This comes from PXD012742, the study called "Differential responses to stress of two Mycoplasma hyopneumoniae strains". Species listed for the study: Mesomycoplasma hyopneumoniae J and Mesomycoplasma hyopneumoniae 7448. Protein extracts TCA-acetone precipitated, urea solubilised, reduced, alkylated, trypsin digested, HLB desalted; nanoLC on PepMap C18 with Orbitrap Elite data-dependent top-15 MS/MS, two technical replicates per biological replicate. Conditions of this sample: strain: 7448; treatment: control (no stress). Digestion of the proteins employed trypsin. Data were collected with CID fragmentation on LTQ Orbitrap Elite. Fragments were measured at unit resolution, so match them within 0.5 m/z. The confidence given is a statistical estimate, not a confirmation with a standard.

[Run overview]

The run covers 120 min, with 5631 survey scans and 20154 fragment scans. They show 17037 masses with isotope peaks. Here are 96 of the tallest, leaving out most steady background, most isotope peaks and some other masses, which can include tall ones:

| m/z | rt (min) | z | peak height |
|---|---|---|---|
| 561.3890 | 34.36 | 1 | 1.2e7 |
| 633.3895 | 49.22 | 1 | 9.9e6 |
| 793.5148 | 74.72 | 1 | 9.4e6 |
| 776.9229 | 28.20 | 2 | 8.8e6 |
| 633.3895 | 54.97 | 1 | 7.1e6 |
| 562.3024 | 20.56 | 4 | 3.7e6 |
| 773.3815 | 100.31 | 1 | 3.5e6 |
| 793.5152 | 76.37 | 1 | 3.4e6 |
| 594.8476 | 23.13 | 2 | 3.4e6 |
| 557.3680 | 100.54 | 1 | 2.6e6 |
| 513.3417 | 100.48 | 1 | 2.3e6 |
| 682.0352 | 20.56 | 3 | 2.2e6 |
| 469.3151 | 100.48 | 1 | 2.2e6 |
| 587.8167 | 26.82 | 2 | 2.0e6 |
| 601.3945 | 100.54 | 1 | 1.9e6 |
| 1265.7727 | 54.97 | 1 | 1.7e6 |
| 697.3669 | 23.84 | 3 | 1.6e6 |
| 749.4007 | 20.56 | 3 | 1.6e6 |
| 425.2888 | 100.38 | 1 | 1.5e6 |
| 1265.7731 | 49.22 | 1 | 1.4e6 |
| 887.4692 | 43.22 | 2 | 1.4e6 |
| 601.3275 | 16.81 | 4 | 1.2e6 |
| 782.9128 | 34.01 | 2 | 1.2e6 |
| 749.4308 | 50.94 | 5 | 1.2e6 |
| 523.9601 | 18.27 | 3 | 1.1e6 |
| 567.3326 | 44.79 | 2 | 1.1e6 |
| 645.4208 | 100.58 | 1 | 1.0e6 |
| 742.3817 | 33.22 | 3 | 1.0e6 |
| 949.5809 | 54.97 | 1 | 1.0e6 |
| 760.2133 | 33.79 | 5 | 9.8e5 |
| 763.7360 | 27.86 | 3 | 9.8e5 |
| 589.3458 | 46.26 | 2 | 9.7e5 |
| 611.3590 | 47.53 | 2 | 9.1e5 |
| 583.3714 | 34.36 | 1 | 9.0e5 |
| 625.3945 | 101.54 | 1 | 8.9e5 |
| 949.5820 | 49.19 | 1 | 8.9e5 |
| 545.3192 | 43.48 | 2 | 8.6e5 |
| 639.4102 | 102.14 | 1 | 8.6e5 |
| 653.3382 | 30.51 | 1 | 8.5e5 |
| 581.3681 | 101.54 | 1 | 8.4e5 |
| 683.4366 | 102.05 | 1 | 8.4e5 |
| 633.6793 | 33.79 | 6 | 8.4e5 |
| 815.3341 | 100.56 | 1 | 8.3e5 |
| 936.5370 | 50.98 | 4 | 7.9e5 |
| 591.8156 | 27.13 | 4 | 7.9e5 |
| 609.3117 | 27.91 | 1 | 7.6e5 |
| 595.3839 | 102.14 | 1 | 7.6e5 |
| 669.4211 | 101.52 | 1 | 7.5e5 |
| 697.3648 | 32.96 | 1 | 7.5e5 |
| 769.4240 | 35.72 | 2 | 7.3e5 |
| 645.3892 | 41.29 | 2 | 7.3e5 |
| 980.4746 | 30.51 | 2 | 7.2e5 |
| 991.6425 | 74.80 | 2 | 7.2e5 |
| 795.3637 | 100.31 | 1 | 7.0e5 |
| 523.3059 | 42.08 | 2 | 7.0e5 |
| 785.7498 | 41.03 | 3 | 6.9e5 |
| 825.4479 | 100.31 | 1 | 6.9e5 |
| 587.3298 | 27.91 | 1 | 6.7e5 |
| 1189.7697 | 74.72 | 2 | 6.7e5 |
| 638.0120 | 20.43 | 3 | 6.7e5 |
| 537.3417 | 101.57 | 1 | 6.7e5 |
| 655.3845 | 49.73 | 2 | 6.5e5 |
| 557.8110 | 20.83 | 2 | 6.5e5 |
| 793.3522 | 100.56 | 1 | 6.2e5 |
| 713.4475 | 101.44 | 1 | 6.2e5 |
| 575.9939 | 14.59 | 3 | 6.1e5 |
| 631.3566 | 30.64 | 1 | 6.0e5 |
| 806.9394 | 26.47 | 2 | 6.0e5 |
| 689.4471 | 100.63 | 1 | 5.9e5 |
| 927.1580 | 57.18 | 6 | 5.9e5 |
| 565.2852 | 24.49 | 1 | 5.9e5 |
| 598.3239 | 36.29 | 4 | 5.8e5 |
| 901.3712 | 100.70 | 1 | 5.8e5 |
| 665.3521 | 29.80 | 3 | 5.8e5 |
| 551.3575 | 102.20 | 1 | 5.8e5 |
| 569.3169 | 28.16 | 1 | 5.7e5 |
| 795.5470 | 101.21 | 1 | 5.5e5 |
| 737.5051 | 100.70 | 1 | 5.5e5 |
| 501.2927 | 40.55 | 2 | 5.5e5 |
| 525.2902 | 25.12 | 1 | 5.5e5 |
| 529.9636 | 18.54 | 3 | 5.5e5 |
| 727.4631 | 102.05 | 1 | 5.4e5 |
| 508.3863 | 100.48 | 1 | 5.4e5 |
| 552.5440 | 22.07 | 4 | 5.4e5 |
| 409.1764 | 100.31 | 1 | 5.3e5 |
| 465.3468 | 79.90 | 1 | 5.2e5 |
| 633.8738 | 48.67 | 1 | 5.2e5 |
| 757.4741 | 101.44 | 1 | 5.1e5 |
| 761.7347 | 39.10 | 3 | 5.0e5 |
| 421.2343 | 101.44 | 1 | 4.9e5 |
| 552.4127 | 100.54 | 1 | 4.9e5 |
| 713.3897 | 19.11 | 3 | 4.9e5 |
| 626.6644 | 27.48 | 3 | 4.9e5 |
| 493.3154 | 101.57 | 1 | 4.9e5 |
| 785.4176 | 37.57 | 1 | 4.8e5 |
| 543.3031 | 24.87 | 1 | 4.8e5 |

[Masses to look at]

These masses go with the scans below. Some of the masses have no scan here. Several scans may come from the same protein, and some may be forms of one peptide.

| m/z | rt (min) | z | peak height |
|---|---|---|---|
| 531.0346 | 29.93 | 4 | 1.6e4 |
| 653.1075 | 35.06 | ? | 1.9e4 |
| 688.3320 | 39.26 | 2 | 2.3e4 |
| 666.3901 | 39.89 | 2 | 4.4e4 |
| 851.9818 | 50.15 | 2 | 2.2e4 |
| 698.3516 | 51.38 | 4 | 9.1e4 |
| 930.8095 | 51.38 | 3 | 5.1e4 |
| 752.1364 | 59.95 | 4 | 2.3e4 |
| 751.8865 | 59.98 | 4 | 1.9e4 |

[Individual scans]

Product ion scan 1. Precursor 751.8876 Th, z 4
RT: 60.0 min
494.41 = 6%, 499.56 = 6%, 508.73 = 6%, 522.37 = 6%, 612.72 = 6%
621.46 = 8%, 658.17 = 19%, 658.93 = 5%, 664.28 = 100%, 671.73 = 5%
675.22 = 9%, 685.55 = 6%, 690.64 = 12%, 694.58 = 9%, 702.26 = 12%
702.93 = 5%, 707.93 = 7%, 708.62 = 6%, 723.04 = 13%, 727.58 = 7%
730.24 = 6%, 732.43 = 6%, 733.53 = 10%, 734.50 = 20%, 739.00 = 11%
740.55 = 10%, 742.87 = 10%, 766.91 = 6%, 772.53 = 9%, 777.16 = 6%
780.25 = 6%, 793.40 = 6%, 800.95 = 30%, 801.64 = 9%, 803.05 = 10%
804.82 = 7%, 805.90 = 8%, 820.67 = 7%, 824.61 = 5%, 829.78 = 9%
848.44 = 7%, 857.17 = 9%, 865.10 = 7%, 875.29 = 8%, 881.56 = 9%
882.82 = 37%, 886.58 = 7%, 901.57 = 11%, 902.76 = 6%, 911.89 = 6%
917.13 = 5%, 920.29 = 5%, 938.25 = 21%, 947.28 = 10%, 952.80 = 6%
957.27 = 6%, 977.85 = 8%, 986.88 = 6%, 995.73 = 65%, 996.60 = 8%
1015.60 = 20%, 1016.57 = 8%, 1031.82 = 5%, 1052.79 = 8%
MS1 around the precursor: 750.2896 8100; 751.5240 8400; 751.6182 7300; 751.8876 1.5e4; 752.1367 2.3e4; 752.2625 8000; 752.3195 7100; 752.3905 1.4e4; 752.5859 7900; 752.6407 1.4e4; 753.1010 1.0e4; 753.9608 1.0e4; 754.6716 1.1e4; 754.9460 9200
Top candidate: TGHLIYSENPEYFNQIFSDFIKKTL
P(correct): 45%
Close rivals: TGHLIYSENPEYFNQIFSDFLKKTL (prob. 45%)
Source protein: Lipase-esterase (lip2, Q4A8N1)
Assignments, taking the likeliest candidate:
494.41 = 6% (?), 499.56 = 6% (?), 508.73 = 6% (?), 522.37 = 6% (b5), 612.72 = 6% (?)
621.46 = 8% (?), 658.17 = 19% (?), 658.93 = 5% (?), 664.28 = 100% (y16+++), 671.73 = 5% (?)
675.22 = 9% (?), 685.55 = 6% (b6), 690.64 = 12% (?), 694.58 = 9% (?), 702.26 = 12% (?)
702.93 = 5% (b12++), 707.93 = 7% (?), 708.62 = 6% (?), 723.04 = 13% (?), 727.58 = 7% (y12++)
730.24 = 6% (?), 732.43 = 6% (?), 733.53 = 10% (?), 734.50 = 20% (?), 739.00 = 11% (?)
740.55 = 10% (?), 742.87 = 10% (?), 766.91 = 6% (?), 772.53 = 9% (b7), 777.16 = 6% (?)
780.25 = 6% (?), 793.40 = 6% (?), 800.95 = 30% (y13++), 801.64 = 9% (?), 803.05 = 10% (?)
804.82 = 7% (?), 805.90 = 8% (?), 820.67 = 7% (?), 824.61 = 5% (?), 829.78 = 9% (?)
848.44 = 7% (?), 857.17 = 9% (?), 865.10 = 7% (?), 875.29 = 8% (?), 881.56 = 9% (?)
882.82 = 37% (y14++), 886.58 = 7% (?), 901.57 = 11% (b8), 902.76 = 6% (b8 iso1), 911.89 = 6% (?)
917.13 = 5% (?), 920.29 = 5% (?), 938.25 = 21% (y15-H2O++), 947.28 = 10% (y15++), 952.80 = 6% (?)
957.27 = 6% (?), 977.85 = 8% (?), 986.88 = 6% (?), 995.73 = 65% (y16++), 996.60 = 8% (?)
1015.60 = 20% (b9), 1016.57 = 8% (b9 iso1), 1031.82 = 5% (?), 1052.79 = 8% (y17++)

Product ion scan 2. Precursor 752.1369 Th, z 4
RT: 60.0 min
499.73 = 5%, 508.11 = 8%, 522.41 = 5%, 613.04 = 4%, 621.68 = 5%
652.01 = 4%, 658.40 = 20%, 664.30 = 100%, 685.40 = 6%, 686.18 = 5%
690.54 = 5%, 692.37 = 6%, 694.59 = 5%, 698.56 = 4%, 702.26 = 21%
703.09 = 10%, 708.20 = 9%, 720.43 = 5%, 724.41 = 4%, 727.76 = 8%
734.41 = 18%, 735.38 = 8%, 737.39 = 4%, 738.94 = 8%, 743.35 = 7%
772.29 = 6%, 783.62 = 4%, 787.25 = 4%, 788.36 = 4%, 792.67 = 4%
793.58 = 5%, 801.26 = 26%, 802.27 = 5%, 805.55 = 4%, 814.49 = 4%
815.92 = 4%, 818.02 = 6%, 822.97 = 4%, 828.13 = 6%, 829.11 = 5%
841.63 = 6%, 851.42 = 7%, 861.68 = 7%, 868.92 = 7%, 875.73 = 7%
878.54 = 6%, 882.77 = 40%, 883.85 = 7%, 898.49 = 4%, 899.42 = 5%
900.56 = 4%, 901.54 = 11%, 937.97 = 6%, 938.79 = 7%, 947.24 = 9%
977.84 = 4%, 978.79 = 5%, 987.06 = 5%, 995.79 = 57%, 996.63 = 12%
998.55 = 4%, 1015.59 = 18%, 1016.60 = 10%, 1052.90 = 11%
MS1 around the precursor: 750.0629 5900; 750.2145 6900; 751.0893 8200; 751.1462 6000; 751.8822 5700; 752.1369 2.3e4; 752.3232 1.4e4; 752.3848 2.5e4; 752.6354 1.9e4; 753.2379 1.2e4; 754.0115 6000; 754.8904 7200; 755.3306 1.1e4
Top candidate: TGHLIYSENPEYFN(deam)QIFSDFIKKTL
P(correct): 30%
Close rivals: TGHLIYSENPEYFNQIFSDFIKKTL selected as M+1 (prob. 25%); TGHLIYSENPEYFNQIFSDFLKKTL selected as M+1 (prob. 25%); TGHLIYSENPEYFNQ(deam)IFSDFIKKTL (prob. 5%)
Source protein: Lipase-esterase (lip2, Q4A8N1)
Assignments, taking the likeliest candidate:
499.73 = 5% (?), 508.11 = 8% (?), 522.41 = 5% (b5), 613.04 = 4% (?), 621.68 = 5% (?)
652.01 = 4% (?), 658.40 = 20% (?), 664.30 = 100% (y16+++), 685.40 = 6% (b6), 686.18 = 5% (?)
690.54 = 5% (?), 692.37 = 6% (?), 694.59 = 5% (?), 698.56 = 4% (?), 702.26 = 21% (?)
703.09 = 10% (?), 708.20 = 9% (?), 720.43 = 5% (?), 724.41 = 4% (?), 727.76 = 8% (?)
734.41 = 18% (?), 735.38 = 8% (?), 737.39 = 4% (?), 738.94 = 8% (?), 743.35 = 7% (?)
772.29 = 6% (?), 783.62 = 4% (?), 787.25 = 4% (?), 788.36 = 4% (?), 792.67 = 4% (?)
793.58 = 5% (?), 801.26 = 26% (y13++), 802.27 = 5% (?), 805.55 = 4% (?), 814.49 = 4% (?)
815.92 = 4% (?), 818.02 = 6% (?), 822.97 = 4% (?), 828.13 = 6% (?), 829.11 = 5% (?)
841.63 = 6% (?), 851.42 = 7% (?), 861.68 = 7% (?), 868.92 = 7% (?), 875.73 = 7% (?)
878.54 = 6% (?), 882.77 = 40% (y14++ or b22+++), 883.85 = 7% (?), 898.49 = 4% (?), 899.42 = 5% (?)
900.56 = 4% (?), 901.54 = 11% (b8), 937.97 = 6% (?), 938.79 = 7% (?), 947.24 = 9% (y15++)
977.84 = 4% (?), 978.79 = 5% (?), 987.06 = 5% (?), 995.79 = 57% (y16++), 996.63 = 12% (?)
998.55 = 4% (?), 1015.59 = 18% (b9), 1016.60 = 10% (b9 iso1), 1052.90 = 11% (y17++)

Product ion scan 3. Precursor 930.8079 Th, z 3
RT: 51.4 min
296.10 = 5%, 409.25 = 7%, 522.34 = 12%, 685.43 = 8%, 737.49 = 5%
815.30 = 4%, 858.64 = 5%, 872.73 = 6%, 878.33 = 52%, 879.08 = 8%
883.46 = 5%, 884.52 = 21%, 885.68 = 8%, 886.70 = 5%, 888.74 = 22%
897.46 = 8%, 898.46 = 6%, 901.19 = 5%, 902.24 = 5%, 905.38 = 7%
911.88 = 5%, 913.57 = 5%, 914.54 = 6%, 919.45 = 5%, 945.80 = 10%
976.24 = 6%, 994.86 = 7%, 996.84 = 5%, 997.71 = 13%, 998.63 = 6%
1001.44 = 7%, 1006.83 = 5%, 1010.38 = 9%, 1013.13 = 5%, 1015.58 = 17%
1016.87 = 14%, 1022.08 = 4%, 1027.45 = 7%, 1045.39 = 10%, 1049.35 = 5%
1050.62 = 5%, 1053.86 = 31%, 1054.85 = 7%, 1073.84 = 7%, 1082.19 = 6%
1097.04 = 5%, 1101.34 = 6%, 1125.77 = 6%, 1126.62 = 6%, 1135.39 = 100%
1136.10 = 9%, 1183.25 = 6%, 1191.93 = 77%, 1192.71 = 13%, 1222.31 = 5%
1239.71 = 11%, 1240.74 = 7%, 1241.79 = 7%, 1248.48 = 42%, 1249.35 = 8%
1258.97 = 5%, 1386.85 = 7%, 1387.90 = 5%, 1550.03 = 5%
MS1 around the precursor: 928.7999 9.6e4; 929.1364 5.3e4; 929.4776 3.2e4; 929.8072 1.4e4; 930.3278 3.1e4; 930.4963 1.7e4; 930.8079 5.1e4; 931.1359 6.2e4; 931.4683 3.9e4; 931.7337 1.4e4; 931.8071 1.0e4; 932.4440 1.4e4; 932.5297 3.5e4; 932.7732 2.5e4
Top candidate: TGHLIYSENPEYFNQIFSDFIKK
P(correct): 50%
Close rivals: TGHLIYSENPEYFNQIFSDFLKK (prob. 50%)
Source protein: Lipase-esterase (lip2, Q4A8N1)
Assignments, taking the likeliest candidate:
296.10 = 5% (b3), 409.25 = 7% (b4), 522.34 = 12% (b5), 685.43 = 8% (b6), 737.49 = 5% (y6)
815.30 = 4% (?), 858.64 = 5% (?), 872.73 = 6% (?), 878.33 = 52% (y21+++), 879.08 = 8% (?)
883.46 = 5% (b8-H2O), 884.52 = 21% (y7), 885.68 = 8% (y7 iso1), 886.70 = 5% (?), 888.74 = 22% (y14++ or b15-H2O++)
897.46 = 8% (b15++ or y22+++), 898.46 = 6% (?), 901.19 = 5% (?), 902.24 = 5% (?), 905.38 = 7% (?)
911.88 = 5% (?), 913.57 = 5% (?), 914.54 = 6% (?), 919.45 = 5% (?), 945.80 = 10% (y15++)
976.24 = 6% (?), 994.86 = 7% (?), 996.84 = 5% (?), 997.71 = 13% (y8), 998.63 = 6% (y8 iso1)
1001.44 = 7% (?), 1006.83 = 5% (?), 1010.38 = 9% (y16++), 1013.13 = 5% (?), 1015.58 = 17% (b9)
1016.87 = 14% (?), 1022.08 = 4% (?), 1027.45 = 7% (b17++), 1045.39 = 10% (?), 1049.35 = 5% (?)
1050.62 = 5% (?), 1053.86 = 31% (y17++), 1054.85 = 7% (?), 1073.84 = 7% (?), 1082.19 = 6% (?)
1097.04 = 5% (?), 1101.34 = 6% (?), 1125.77 = 6% (y9), 1126.62 = 6% (?), 1135.39 = 100% (y18++)
1136.10 = 9% (?), 1183.25 = 6% (?), 1191.93 = 77% (y19++), 1192.71 = 13% (?), 1222.31 = 5% (?)
1239.71 = 11% (y10), 1240.74 = 7% (y10 iso1), 1241.79 = 7% (?), 1248.48 = 42% (y20++), 1249.35 = 8% (?)
1258.97 = 5% (?), 1386.85 = 7% (y11), 1387.90 = 5% (y11 iso1), 1550.03 = 5% (?)

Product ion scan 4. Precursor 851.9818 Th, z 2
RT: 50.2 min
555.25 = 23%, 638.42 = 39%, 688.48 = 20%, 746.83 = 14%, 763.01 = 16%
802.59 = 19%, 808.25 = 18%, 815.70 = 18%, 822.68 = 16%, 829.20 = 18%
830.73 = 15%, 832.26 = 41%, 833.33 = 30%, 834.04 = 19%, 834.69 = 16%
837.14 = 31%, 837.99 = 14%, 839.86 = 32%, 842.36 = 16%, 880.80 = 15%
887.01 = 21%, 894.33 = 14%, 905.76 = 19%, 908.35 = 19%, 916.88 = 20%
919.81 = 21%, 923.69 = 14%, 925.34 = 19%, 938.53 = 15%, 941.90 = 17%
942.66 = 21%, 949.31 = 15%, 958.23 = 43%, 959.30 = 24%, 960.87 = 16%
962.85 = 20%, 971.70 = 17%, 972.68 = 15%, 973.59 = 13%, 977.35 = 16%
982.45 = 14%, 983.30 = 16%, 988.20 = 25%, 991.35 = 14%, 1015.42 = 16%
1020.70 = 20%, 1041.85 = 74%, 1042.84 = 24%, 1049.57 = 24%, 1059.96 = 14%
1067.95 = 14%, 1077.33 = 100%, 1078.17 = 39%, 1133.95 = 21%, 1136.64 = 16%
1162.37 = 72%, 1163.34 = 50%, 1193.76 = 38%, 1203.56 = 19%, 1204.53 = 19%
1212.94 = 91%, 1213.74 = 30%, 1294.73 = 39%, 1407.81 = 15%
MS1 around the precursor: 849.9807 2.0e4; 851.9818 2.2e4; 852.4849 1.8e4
Top candidate: VPVITGSFVDLSVELK
P(correct): 90%
Source protein: Glyceraldehyde-3-phosphate dehydrogenase (gap, Q4A8X7)
Assignments:
555.25 = 23% (?), 638.42 = 39% (?), 688.48 = 20% (y6), 746.83 = 14% (?), 763.01 = 16% (?)
802.59 = 19% (y15++), 808.25 = 18% (?), 815.70 = 18% (?), 822.68 = 16% (?), 829.20 = 18% (?)
830.73 = 15% (?), 832.26 = 41% (?), 833.33 = 30% (?), 834.04 = 19% (?), 834.69 = 16% (?)
837.14 = 31% (?), 837.99 = 14% (?), 839.86 = 32% (?), 842.36 = 16% (?), 880.80 = 15% (?)
887.01 = 21% (?), 894.33 = 14% (?), 905.76 = 19% (?), 908.35 = 19% (?), 916.88 = 20% (?)
919.81 = 21% (?), 923.69 = 14% (?), 925.34 = 19% (?), 938.53 = 15% (?), 941.90 = 17% (?)
942.66 = 21% (?), 949.31 = 15% (?), 958.23 = 43% (?), 959.30 = 24% (?), 960.87 = 16% (?)
962.85 = 20% (?), 971.70 = 17% (?), 972.68 = 15% (?), 973.59 = 13% (?), 977.35 = 16% (?)
982.45 = 14% (?), 983.30 = 16% (?), 988.20 = 25% (?), 991.35 = 14% (?), 1015.42 = 16% (b10)
1020.70 = 20% (?), 1041.85 = 74% (?), 1042.84 = 24% (?), 1049.57 = 24% (y9), 1059.96 = 14% (?)
1067.95 = 14% (?), 1077.33 = 100% (?), 1078.17 = 39% (?), 1133.95 = 21% (?), 1136.64 = 16% (y10)
1162.37 = 72% (?), 1163.34 = 50% (?), 1193.76 = 38% (y11), 1203.56 = 19% (?), 1204.53 = 19% (?)
1212.94 = 91% (?), 1213.74 = 30% (?), 1294.73 = 39% (y12), 1407.81 = 15% (y13)

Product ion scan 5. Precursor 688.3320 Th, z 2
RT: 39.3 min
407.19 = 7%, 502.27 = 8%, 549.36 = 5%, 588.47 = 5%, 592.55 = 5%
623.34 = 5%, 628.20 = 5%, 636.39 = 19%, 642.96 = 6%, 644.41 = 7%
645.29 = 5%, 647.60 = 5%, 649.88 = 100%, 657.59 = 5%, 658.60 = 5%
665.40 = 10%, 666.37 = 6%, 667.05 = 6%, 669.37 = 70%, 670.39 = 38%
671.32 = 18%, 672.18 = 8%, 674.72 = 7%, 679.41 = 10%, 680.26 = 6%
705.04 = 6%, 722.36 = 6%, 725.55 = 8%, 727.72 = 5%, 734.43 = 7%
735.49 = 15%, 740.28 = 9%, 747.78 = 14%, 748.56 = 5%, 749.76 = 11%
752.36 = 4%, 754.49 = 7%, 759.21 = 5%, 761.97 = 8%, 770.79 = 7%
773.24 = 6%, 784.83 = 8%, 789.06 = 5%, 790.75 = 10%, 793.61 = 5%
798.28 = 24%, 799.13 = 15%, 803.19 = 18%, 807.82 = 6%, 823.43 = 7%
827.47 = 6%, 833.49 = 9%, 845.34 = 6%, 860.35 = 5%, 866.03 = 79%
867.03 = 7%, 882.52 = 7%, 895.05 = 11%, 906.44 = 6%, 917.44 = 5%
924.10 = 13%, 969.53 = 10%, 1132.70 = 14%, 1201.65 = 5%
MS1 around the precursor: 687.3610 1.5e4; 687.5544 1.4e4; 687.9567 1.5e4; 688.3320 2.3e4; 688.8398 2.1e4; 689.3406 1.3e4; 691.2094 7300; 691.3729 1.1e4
Top candidate: NEYSFVSQFVR
P(correct): 90%
Source protein: Glyceraldehyde-3-phosphate dehydrogenase (gap, Q4A8X7)
Assignments:
407.19 = 7% (b3), 502.27 = 8% (?), 549.36 = 5% (y4), 588.47 = 5% (?), 592.55 = 5% (?)
623.34 = 5% (b5-H2O), 628.20 = 5% (?), 636.39 = 19% (y5), 642.96 = 6% (?), 644.41 = 7% (?)
645.29 = 5% (?), 647.60 = 5% (?), 649.88 = 100% (?), 657.59 = 5% (?), 658.60 = 5% (?)
665.40 = 10% (?), 666.37 = 6% (?), 667.05 = 6% (?), 669.37 = 70% (?), 670.39 = 38% (?)
671.32 = 18% (?), 672.18 = 8% (?), 674.72 = 7% (?), 679.41 = 10% (parent-H2O++), 680.26 = 6% (?)
705.04 = 6% (?), 722.36 = 6% (b6-H2O), 725.55 = 8% (?), 727.72 = 5% (?), 734.43 = 7% (?)
735.49 = 15% (y6), 740.28 = 9% (b6), 747.78 = 14% (?), 748.56 = 5% (?), 749.76 = 11% (?)
752.36 = 4% (?), 754.49 = 7% (?), 759.21 = 5% (?), 761.97 = 8% (?), 770.79 = 7% (?)
773.24 = 6% (?), 784.83 = 8% (?), 789.06 = 5% (?), 790.75 = 10% (?), 793.61 = 5% (?)
798.28 = 24% (?), 799.13 = 15% (?), 803.19 = 18% (?), 807.82 = 6% (?), 823.43 = 7% (?)
827.47 = 6% (b7), 833.49 = 9% (?), 845.34 = 6% (?), 860.35 = 5% (?), 866.03 = 79% (?)
867.03 = 7% (?), 882.52 = 7% (y7), 895.05 = 11% (?), 906.44 = 6% (?), 917.44 = 5% (?)
924.10 = 13% (?), 969.53 = 10% (y8), 1132.70 = 14% (y9), 1201.65 = 5% (b10)

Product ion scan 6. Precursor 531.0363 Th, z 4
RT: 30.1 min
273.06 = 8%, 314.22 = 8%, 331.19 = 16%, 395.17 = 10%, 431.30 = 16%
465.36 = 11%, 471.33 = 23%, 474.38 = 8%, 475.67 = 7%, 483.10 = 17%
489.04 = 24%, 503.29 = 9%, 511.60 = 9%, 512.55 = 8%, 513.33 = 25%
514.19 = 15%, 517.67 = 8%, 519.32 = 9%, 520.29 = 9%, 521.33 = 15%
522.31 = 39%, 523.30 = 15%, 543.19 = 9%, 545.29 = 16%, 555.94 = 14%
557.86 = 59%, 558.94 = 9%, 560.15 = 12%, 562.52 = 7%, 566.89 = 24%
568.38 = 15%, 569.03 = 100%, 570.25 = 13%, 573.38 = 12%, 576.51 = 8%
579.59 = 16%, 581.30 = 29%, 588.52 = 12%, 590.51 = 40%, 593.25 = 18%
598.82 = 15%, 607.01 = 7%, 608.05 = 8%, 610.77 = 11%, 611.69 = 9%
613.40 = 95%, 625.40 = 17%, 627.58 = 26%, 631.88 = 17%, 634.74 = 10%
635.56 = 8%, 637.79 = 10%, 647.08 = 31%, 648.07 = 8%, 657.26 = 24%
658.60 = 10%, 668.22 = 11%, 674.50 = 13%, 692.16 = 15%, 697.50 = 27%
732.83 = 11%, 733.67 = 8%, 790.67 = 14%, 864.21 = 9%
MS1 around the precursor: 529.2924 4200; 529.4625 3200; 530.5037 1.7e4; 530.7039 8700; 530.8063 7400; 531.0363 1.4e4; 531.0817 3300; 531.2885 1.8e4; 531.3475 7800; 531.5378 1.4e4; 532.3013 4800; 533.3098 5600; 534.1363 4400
Top candidate: HGSIFDATLTKYIEANGKR
P(correct): 99%
Source protein: Glyceraldehyde-3-phosphate dehydrogenase (gap, Q4A8X7)
Assignments:
273.06 = 8% (y5++), 314.22 = 8% (?), 331.19 = 16% (?), 395.17 = 10% (b4), 431.30 = 16% (?)
465.36 = 11% (?), 471.33 = 23% (?), 474.38 = 8% (y4), 475.67 = 7% (y8++), 483.10 = 17% (?)
489.04 = 24% (?), 503.29 = 9% (?), 511.60 = 9% (?), 512.55 = 8% (?), 513.33 = 25% (?)
514.19 = 15% (?), 517.67 = 8% (?), 519.32 = 9% (?), 520.29 = 9% (?), 521.33 = 15% (?)
522.31 = 39% (b10++), 523.30 = 15% (?), 543.19 = 9% (?), 545.29 = 16% (y5), 555.94 = 14% (?)
557.86 = 59% (?), 558.94 = 9% (?), 560.15 = 12% (?), 562.52 = 7% (?), 566.89 = 24% (?)
568.38 = 15% (?), 569.03 = 100% (?), 570.25 = 13% (?), 573.38 = 12% (?), 576.51 = 8% (y15+++)
579.59 = 16% (?), 581.30 = 29% (?), 588.52 = 12% (?), 590.51 = 40% (y10++), 593.25 = 18% (?)
598.82 = 15% (?), 607.01 = 7% (b17+++), 608.05 = 8% (?), 610.77 = 11% (?), 611.69 = 9% (?)
613.40 = 95% (?), 625.40 = 17% (?), 627.58 = 26% (?), 631.88 = 17% (?), 634.74 = 10% (?)
635.56 = 8% (?), 637.79 = 10% (?), 647.08 = 31% (y11++), 648.07 = 8% (?), 657.26 = 24% (b6)
658.60 = 10% (?), 668.22 = 11% (?), 674.50 = 13% (y6), 692.16 = 15% (?), 697.50 = 27% (y12++)
732.83 = 11% (y13++), 733.67 = 8% (?), 790.67 = 14% (y14++), 864.21 = 9% (y15++)

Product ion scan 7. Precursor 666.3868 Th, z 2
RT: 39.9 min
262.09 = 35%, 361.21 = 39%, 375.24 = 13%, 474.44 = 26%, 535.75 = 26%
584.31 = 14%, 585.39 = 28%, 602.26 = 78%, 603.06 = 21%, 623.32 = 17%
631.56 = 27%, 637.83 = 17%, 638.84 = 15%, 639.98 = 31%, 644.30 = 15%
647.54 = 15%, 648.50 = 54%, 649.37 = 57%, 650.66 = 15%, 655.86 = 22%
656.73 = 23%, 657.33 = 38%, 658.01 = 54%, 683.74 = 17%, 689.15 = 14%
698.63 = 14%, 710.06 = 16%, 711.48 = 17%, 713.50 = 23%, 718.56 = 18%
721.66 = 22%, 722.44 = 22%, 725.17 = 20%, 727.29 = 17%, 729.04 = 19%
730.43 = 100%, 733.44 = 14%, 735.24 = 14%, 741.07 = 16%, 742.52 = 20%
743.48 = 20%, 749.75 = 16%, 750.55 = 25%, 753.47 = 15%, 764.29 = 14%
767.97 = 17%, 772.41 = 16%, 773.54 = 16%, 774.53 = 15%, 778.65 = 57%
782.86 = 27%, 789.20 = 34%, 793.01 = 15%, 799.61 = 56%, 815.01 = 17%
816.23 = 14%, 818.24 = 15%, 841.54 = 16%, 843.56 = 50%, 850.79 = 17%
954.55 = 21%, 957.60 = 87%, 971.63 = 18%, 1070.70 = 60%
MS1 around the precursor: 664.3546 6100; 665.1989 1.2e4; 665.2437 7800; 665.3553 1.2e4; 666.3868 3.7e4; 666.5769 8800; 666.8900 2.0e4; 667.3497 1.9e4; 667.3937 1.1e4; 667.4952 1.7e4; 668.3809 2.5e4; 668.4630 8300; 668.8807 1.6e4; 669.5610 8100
Top candidate: FNLNLQQITLK
P(correct): 99%
Source protein: Large ribosomal subunit protein bL28 (rpmB, Q4A8P2)
Assignments:
262.09 = 35% (b2), 361.21 = 39% (y3), 375.24 = 13% (b3), 474.44 = 26% (y4), 535.75 = 26% (?)
584.31 = 14% (?), 585.39 = 28% (y5-NH3 or b5-NH3), 602.26 = 78% (y5 or b5), 603.06 = 21% (?), 623.32 = 17% (?)
631.56 = 27% (?), 637.83 = 17% (?), 638.84 = 15% (?), 639.98 = 31% (?), 644.30 = 15% (?)
647.54 = 15% (?), 648.50 = 54% (?), 649.37 = 57% (?), 650.66 = 15% (?), 655.86 = 22% (?)
656.73 = 23% (?), 657.33 = 38% (parent-H2O++), 658.01 = 54% (?), 683.74 = 17% (?), 689.15 = 14% (?)
698.63 = 14% (?), 710.06 = 16% (?), 711.48 = 17% (?), 713.50 = 23% (?), 718.56 = 18% (?)
721.66 = 22% (?), 722.44 = 22% (?), 725.17 = 20% (?), 727.29 = 17% (?), 729.04 = 19% (?)
730.43 = 100% (y6), 733.44 = 14% (?), 735.24 = 14% (?), 741.07 = 16% (?), 742.52 = 20% (?)
743.48 = 20% (?), 749.75 = 16% (?), 750.55 = 25% (?), 753.47 = 15% (?), 764.29 = 14% (?)
767.97 = 17% (?), 772.41 = 16% (?), 773.54 = 16% (?), 774.53 = 15% (?), 778.65 = 57% (?)
782.86 = 27% (?), 789.20 = 34% (?), 793.01 = 15% (?), 799.61 = 56% (?), 815.01 = 17% (?)
816.23 = 14% (?), 818.24 = 15% (?), 841.54 = 16% (?), 843.56 = 50% (y7), 850.79 = 17% (?)
954.55 = 21% (b8-NH3), 957.60 = 87% (y8), 971.63 = 18% (b8), 1070.70 = 60% (y9)

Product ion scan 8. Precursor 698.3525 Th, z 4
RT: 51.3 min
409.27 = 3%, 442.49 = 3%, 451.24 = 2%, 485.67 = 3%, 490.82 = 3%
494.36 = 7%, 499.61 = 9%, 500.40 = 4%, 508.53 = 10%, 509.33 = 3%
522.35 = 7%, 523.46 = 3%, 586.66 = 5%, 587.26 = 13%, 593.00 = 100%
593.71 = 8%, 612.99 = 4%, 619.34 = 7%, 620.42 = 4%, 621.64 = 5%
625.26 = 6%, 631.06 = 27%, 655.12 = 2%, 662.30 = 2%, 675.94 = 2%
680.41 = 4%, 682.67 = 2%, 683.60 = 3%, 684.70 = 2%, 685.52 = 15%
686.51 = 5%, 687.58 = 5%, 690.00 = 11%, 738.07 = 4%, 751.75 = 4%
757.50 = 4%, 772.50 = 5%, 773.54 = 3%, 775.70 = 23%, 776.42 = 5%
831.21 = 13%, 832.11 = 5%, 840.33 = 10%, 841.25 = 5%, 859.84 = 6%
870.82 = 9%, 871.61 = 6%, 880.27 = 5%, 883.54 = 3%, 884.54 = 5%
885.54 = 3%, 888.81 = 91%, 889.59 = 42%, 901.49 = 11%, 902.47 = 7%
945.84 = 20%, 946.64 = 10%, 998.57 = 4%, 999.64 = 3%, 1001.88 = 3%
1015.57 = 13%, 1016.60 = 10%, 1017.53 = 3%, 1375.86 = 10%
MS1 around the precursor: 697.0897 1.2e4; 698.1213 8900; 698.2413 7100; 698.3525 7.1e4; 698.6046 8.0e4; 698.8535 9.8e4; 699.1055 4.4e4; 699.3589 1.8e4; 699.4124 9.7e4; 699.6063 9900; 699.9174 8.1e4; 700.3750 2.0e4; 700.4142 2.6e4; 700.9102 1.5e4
Top candidate: TGHLIYSENPEYFNQIFSDFIKK
P(correct): 50%
Close rivals: TGHLIYSENPEYFNQIFSDFLKK (prob. 50%)
Source protein: Lipase-esterase (lip2, Q4A8N1)
Assignments, taking the likeliest candidate:
409.27 = 3% (b4), 442.49 = 3% (?), 451.24 = 2% (?), 485.67 = 3% (?), 490.82 = 3% (?)
494.36 = 7% (?), 499.61 = 9% (y8++ or b9-H2O++), 500.40 = 4% (?), 508.53 = 10% (b9++), 509.33 = 3% (?)
522.35 = 7% (b5), 523.46 = 3% (b5 iso1), 586.66 = 5% (?), 587.26 = 13% (?), 593.00 = 100% (y14+++)
593.71 = 8% (?), 612.99 = 4% (?), 619.34 = 7% (?), 620.42 = 4% (?), 621.64 = 5% (?)
625.26 = 6% (?), 631.06 = 27% (y15+++), 655.12 = 2% (?), 662.30 = 2% (?), 675.94 = 2% (?)
680.41 = 4% (?), 682.67 = 2% (?), 683.60 = 3% (?), 684.70 = 2% (?), 685.52 = 15% (b6)
686.51 = 5% (b6 iso1), 687.58 = 5% (?), 690.00 = 11% (?), 738.07 = 4% (?), 751.75 = 4% (?)
757.50 = 4% (?), 772.50 = 5% (b7), 773.54 = 3% (b7 iso1), 775.70 = 23% (y12++), 776.42 = 5% (b13++)
831.21 = 13% (y13-H2O++), 832.11 = 5% (?), 840.33 = 10% (y13++), 841.25 = 5% (?), 859.84 = 6% (?)
870.82 = 9% (?), 871.61 = 6% (?), 880.27 = 5% (?), 883.54 = 3% (b8-H2O), 884.54 = 5% (y7)
885.54 = 3% (y7 iso1), 888.81 = 91% (y14++), 889.59 = 42% (?), 901.49 = 11% (b8), 902.47 = 7% (b8 iso1)
945.84 = 20% (y15++), 946.64 = 10% (?), 998.57 = 4% (b9-NH3), 999.64 = 3% (b9-NH3 iso1), 1001.88 = 3% (?)
1015.57 = 13% (b9), 1016.60 = 10% (b9 iso1), 1017.53 = 3% (?), 1375.86 = 10% (?)

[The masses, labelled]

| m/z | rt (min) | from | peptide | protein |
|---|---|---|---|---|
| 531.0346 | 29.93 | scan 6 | HGSIFDATLTKYIEANGKR | gap |
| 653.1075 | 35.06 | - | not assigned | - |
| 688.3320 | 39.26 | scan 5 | NEYSFVSQFVR | gap |
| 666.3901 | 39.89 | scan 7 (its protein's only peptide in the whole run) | FNLNLQQITLK | rpmB (rests on one peptide) |
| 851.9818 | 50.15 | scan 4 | VPVITGSFVDLSVELK | gap |
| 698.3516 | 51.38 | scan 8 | TGHLIYSENPEYFNQIFSDFIKK (I or L uncertain) | lip2 |
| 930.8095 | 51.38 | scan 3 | TGHLIYSENPEYFNQIFSDFIKK (I or L uncertain) | lip2 |
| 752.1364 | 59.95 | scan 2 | TGHLIYSENPEYFN(deam)QIFSDFIKKTL (I or L uncertain) | lip2 |
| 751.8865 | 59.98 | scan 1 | TGHLIYSENPEYFNQIFSDFIKKTL (I or L uncertain) | lip2 |

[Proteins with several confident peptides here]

- Scans 1, 2, 3 and 8: 2 peptides of Lipase-esterase (lip2, Q4A8N1). These scans cover residues 250-274 of its 274 residues.
- Scans 4, 5 and 6: 3 peptides of Glyceraldehyde-3-phosphate dehydrogenase (gap, Q4A8X7). These scans cover residues 238-253, 290-308 and 318-328 of its 336 residues.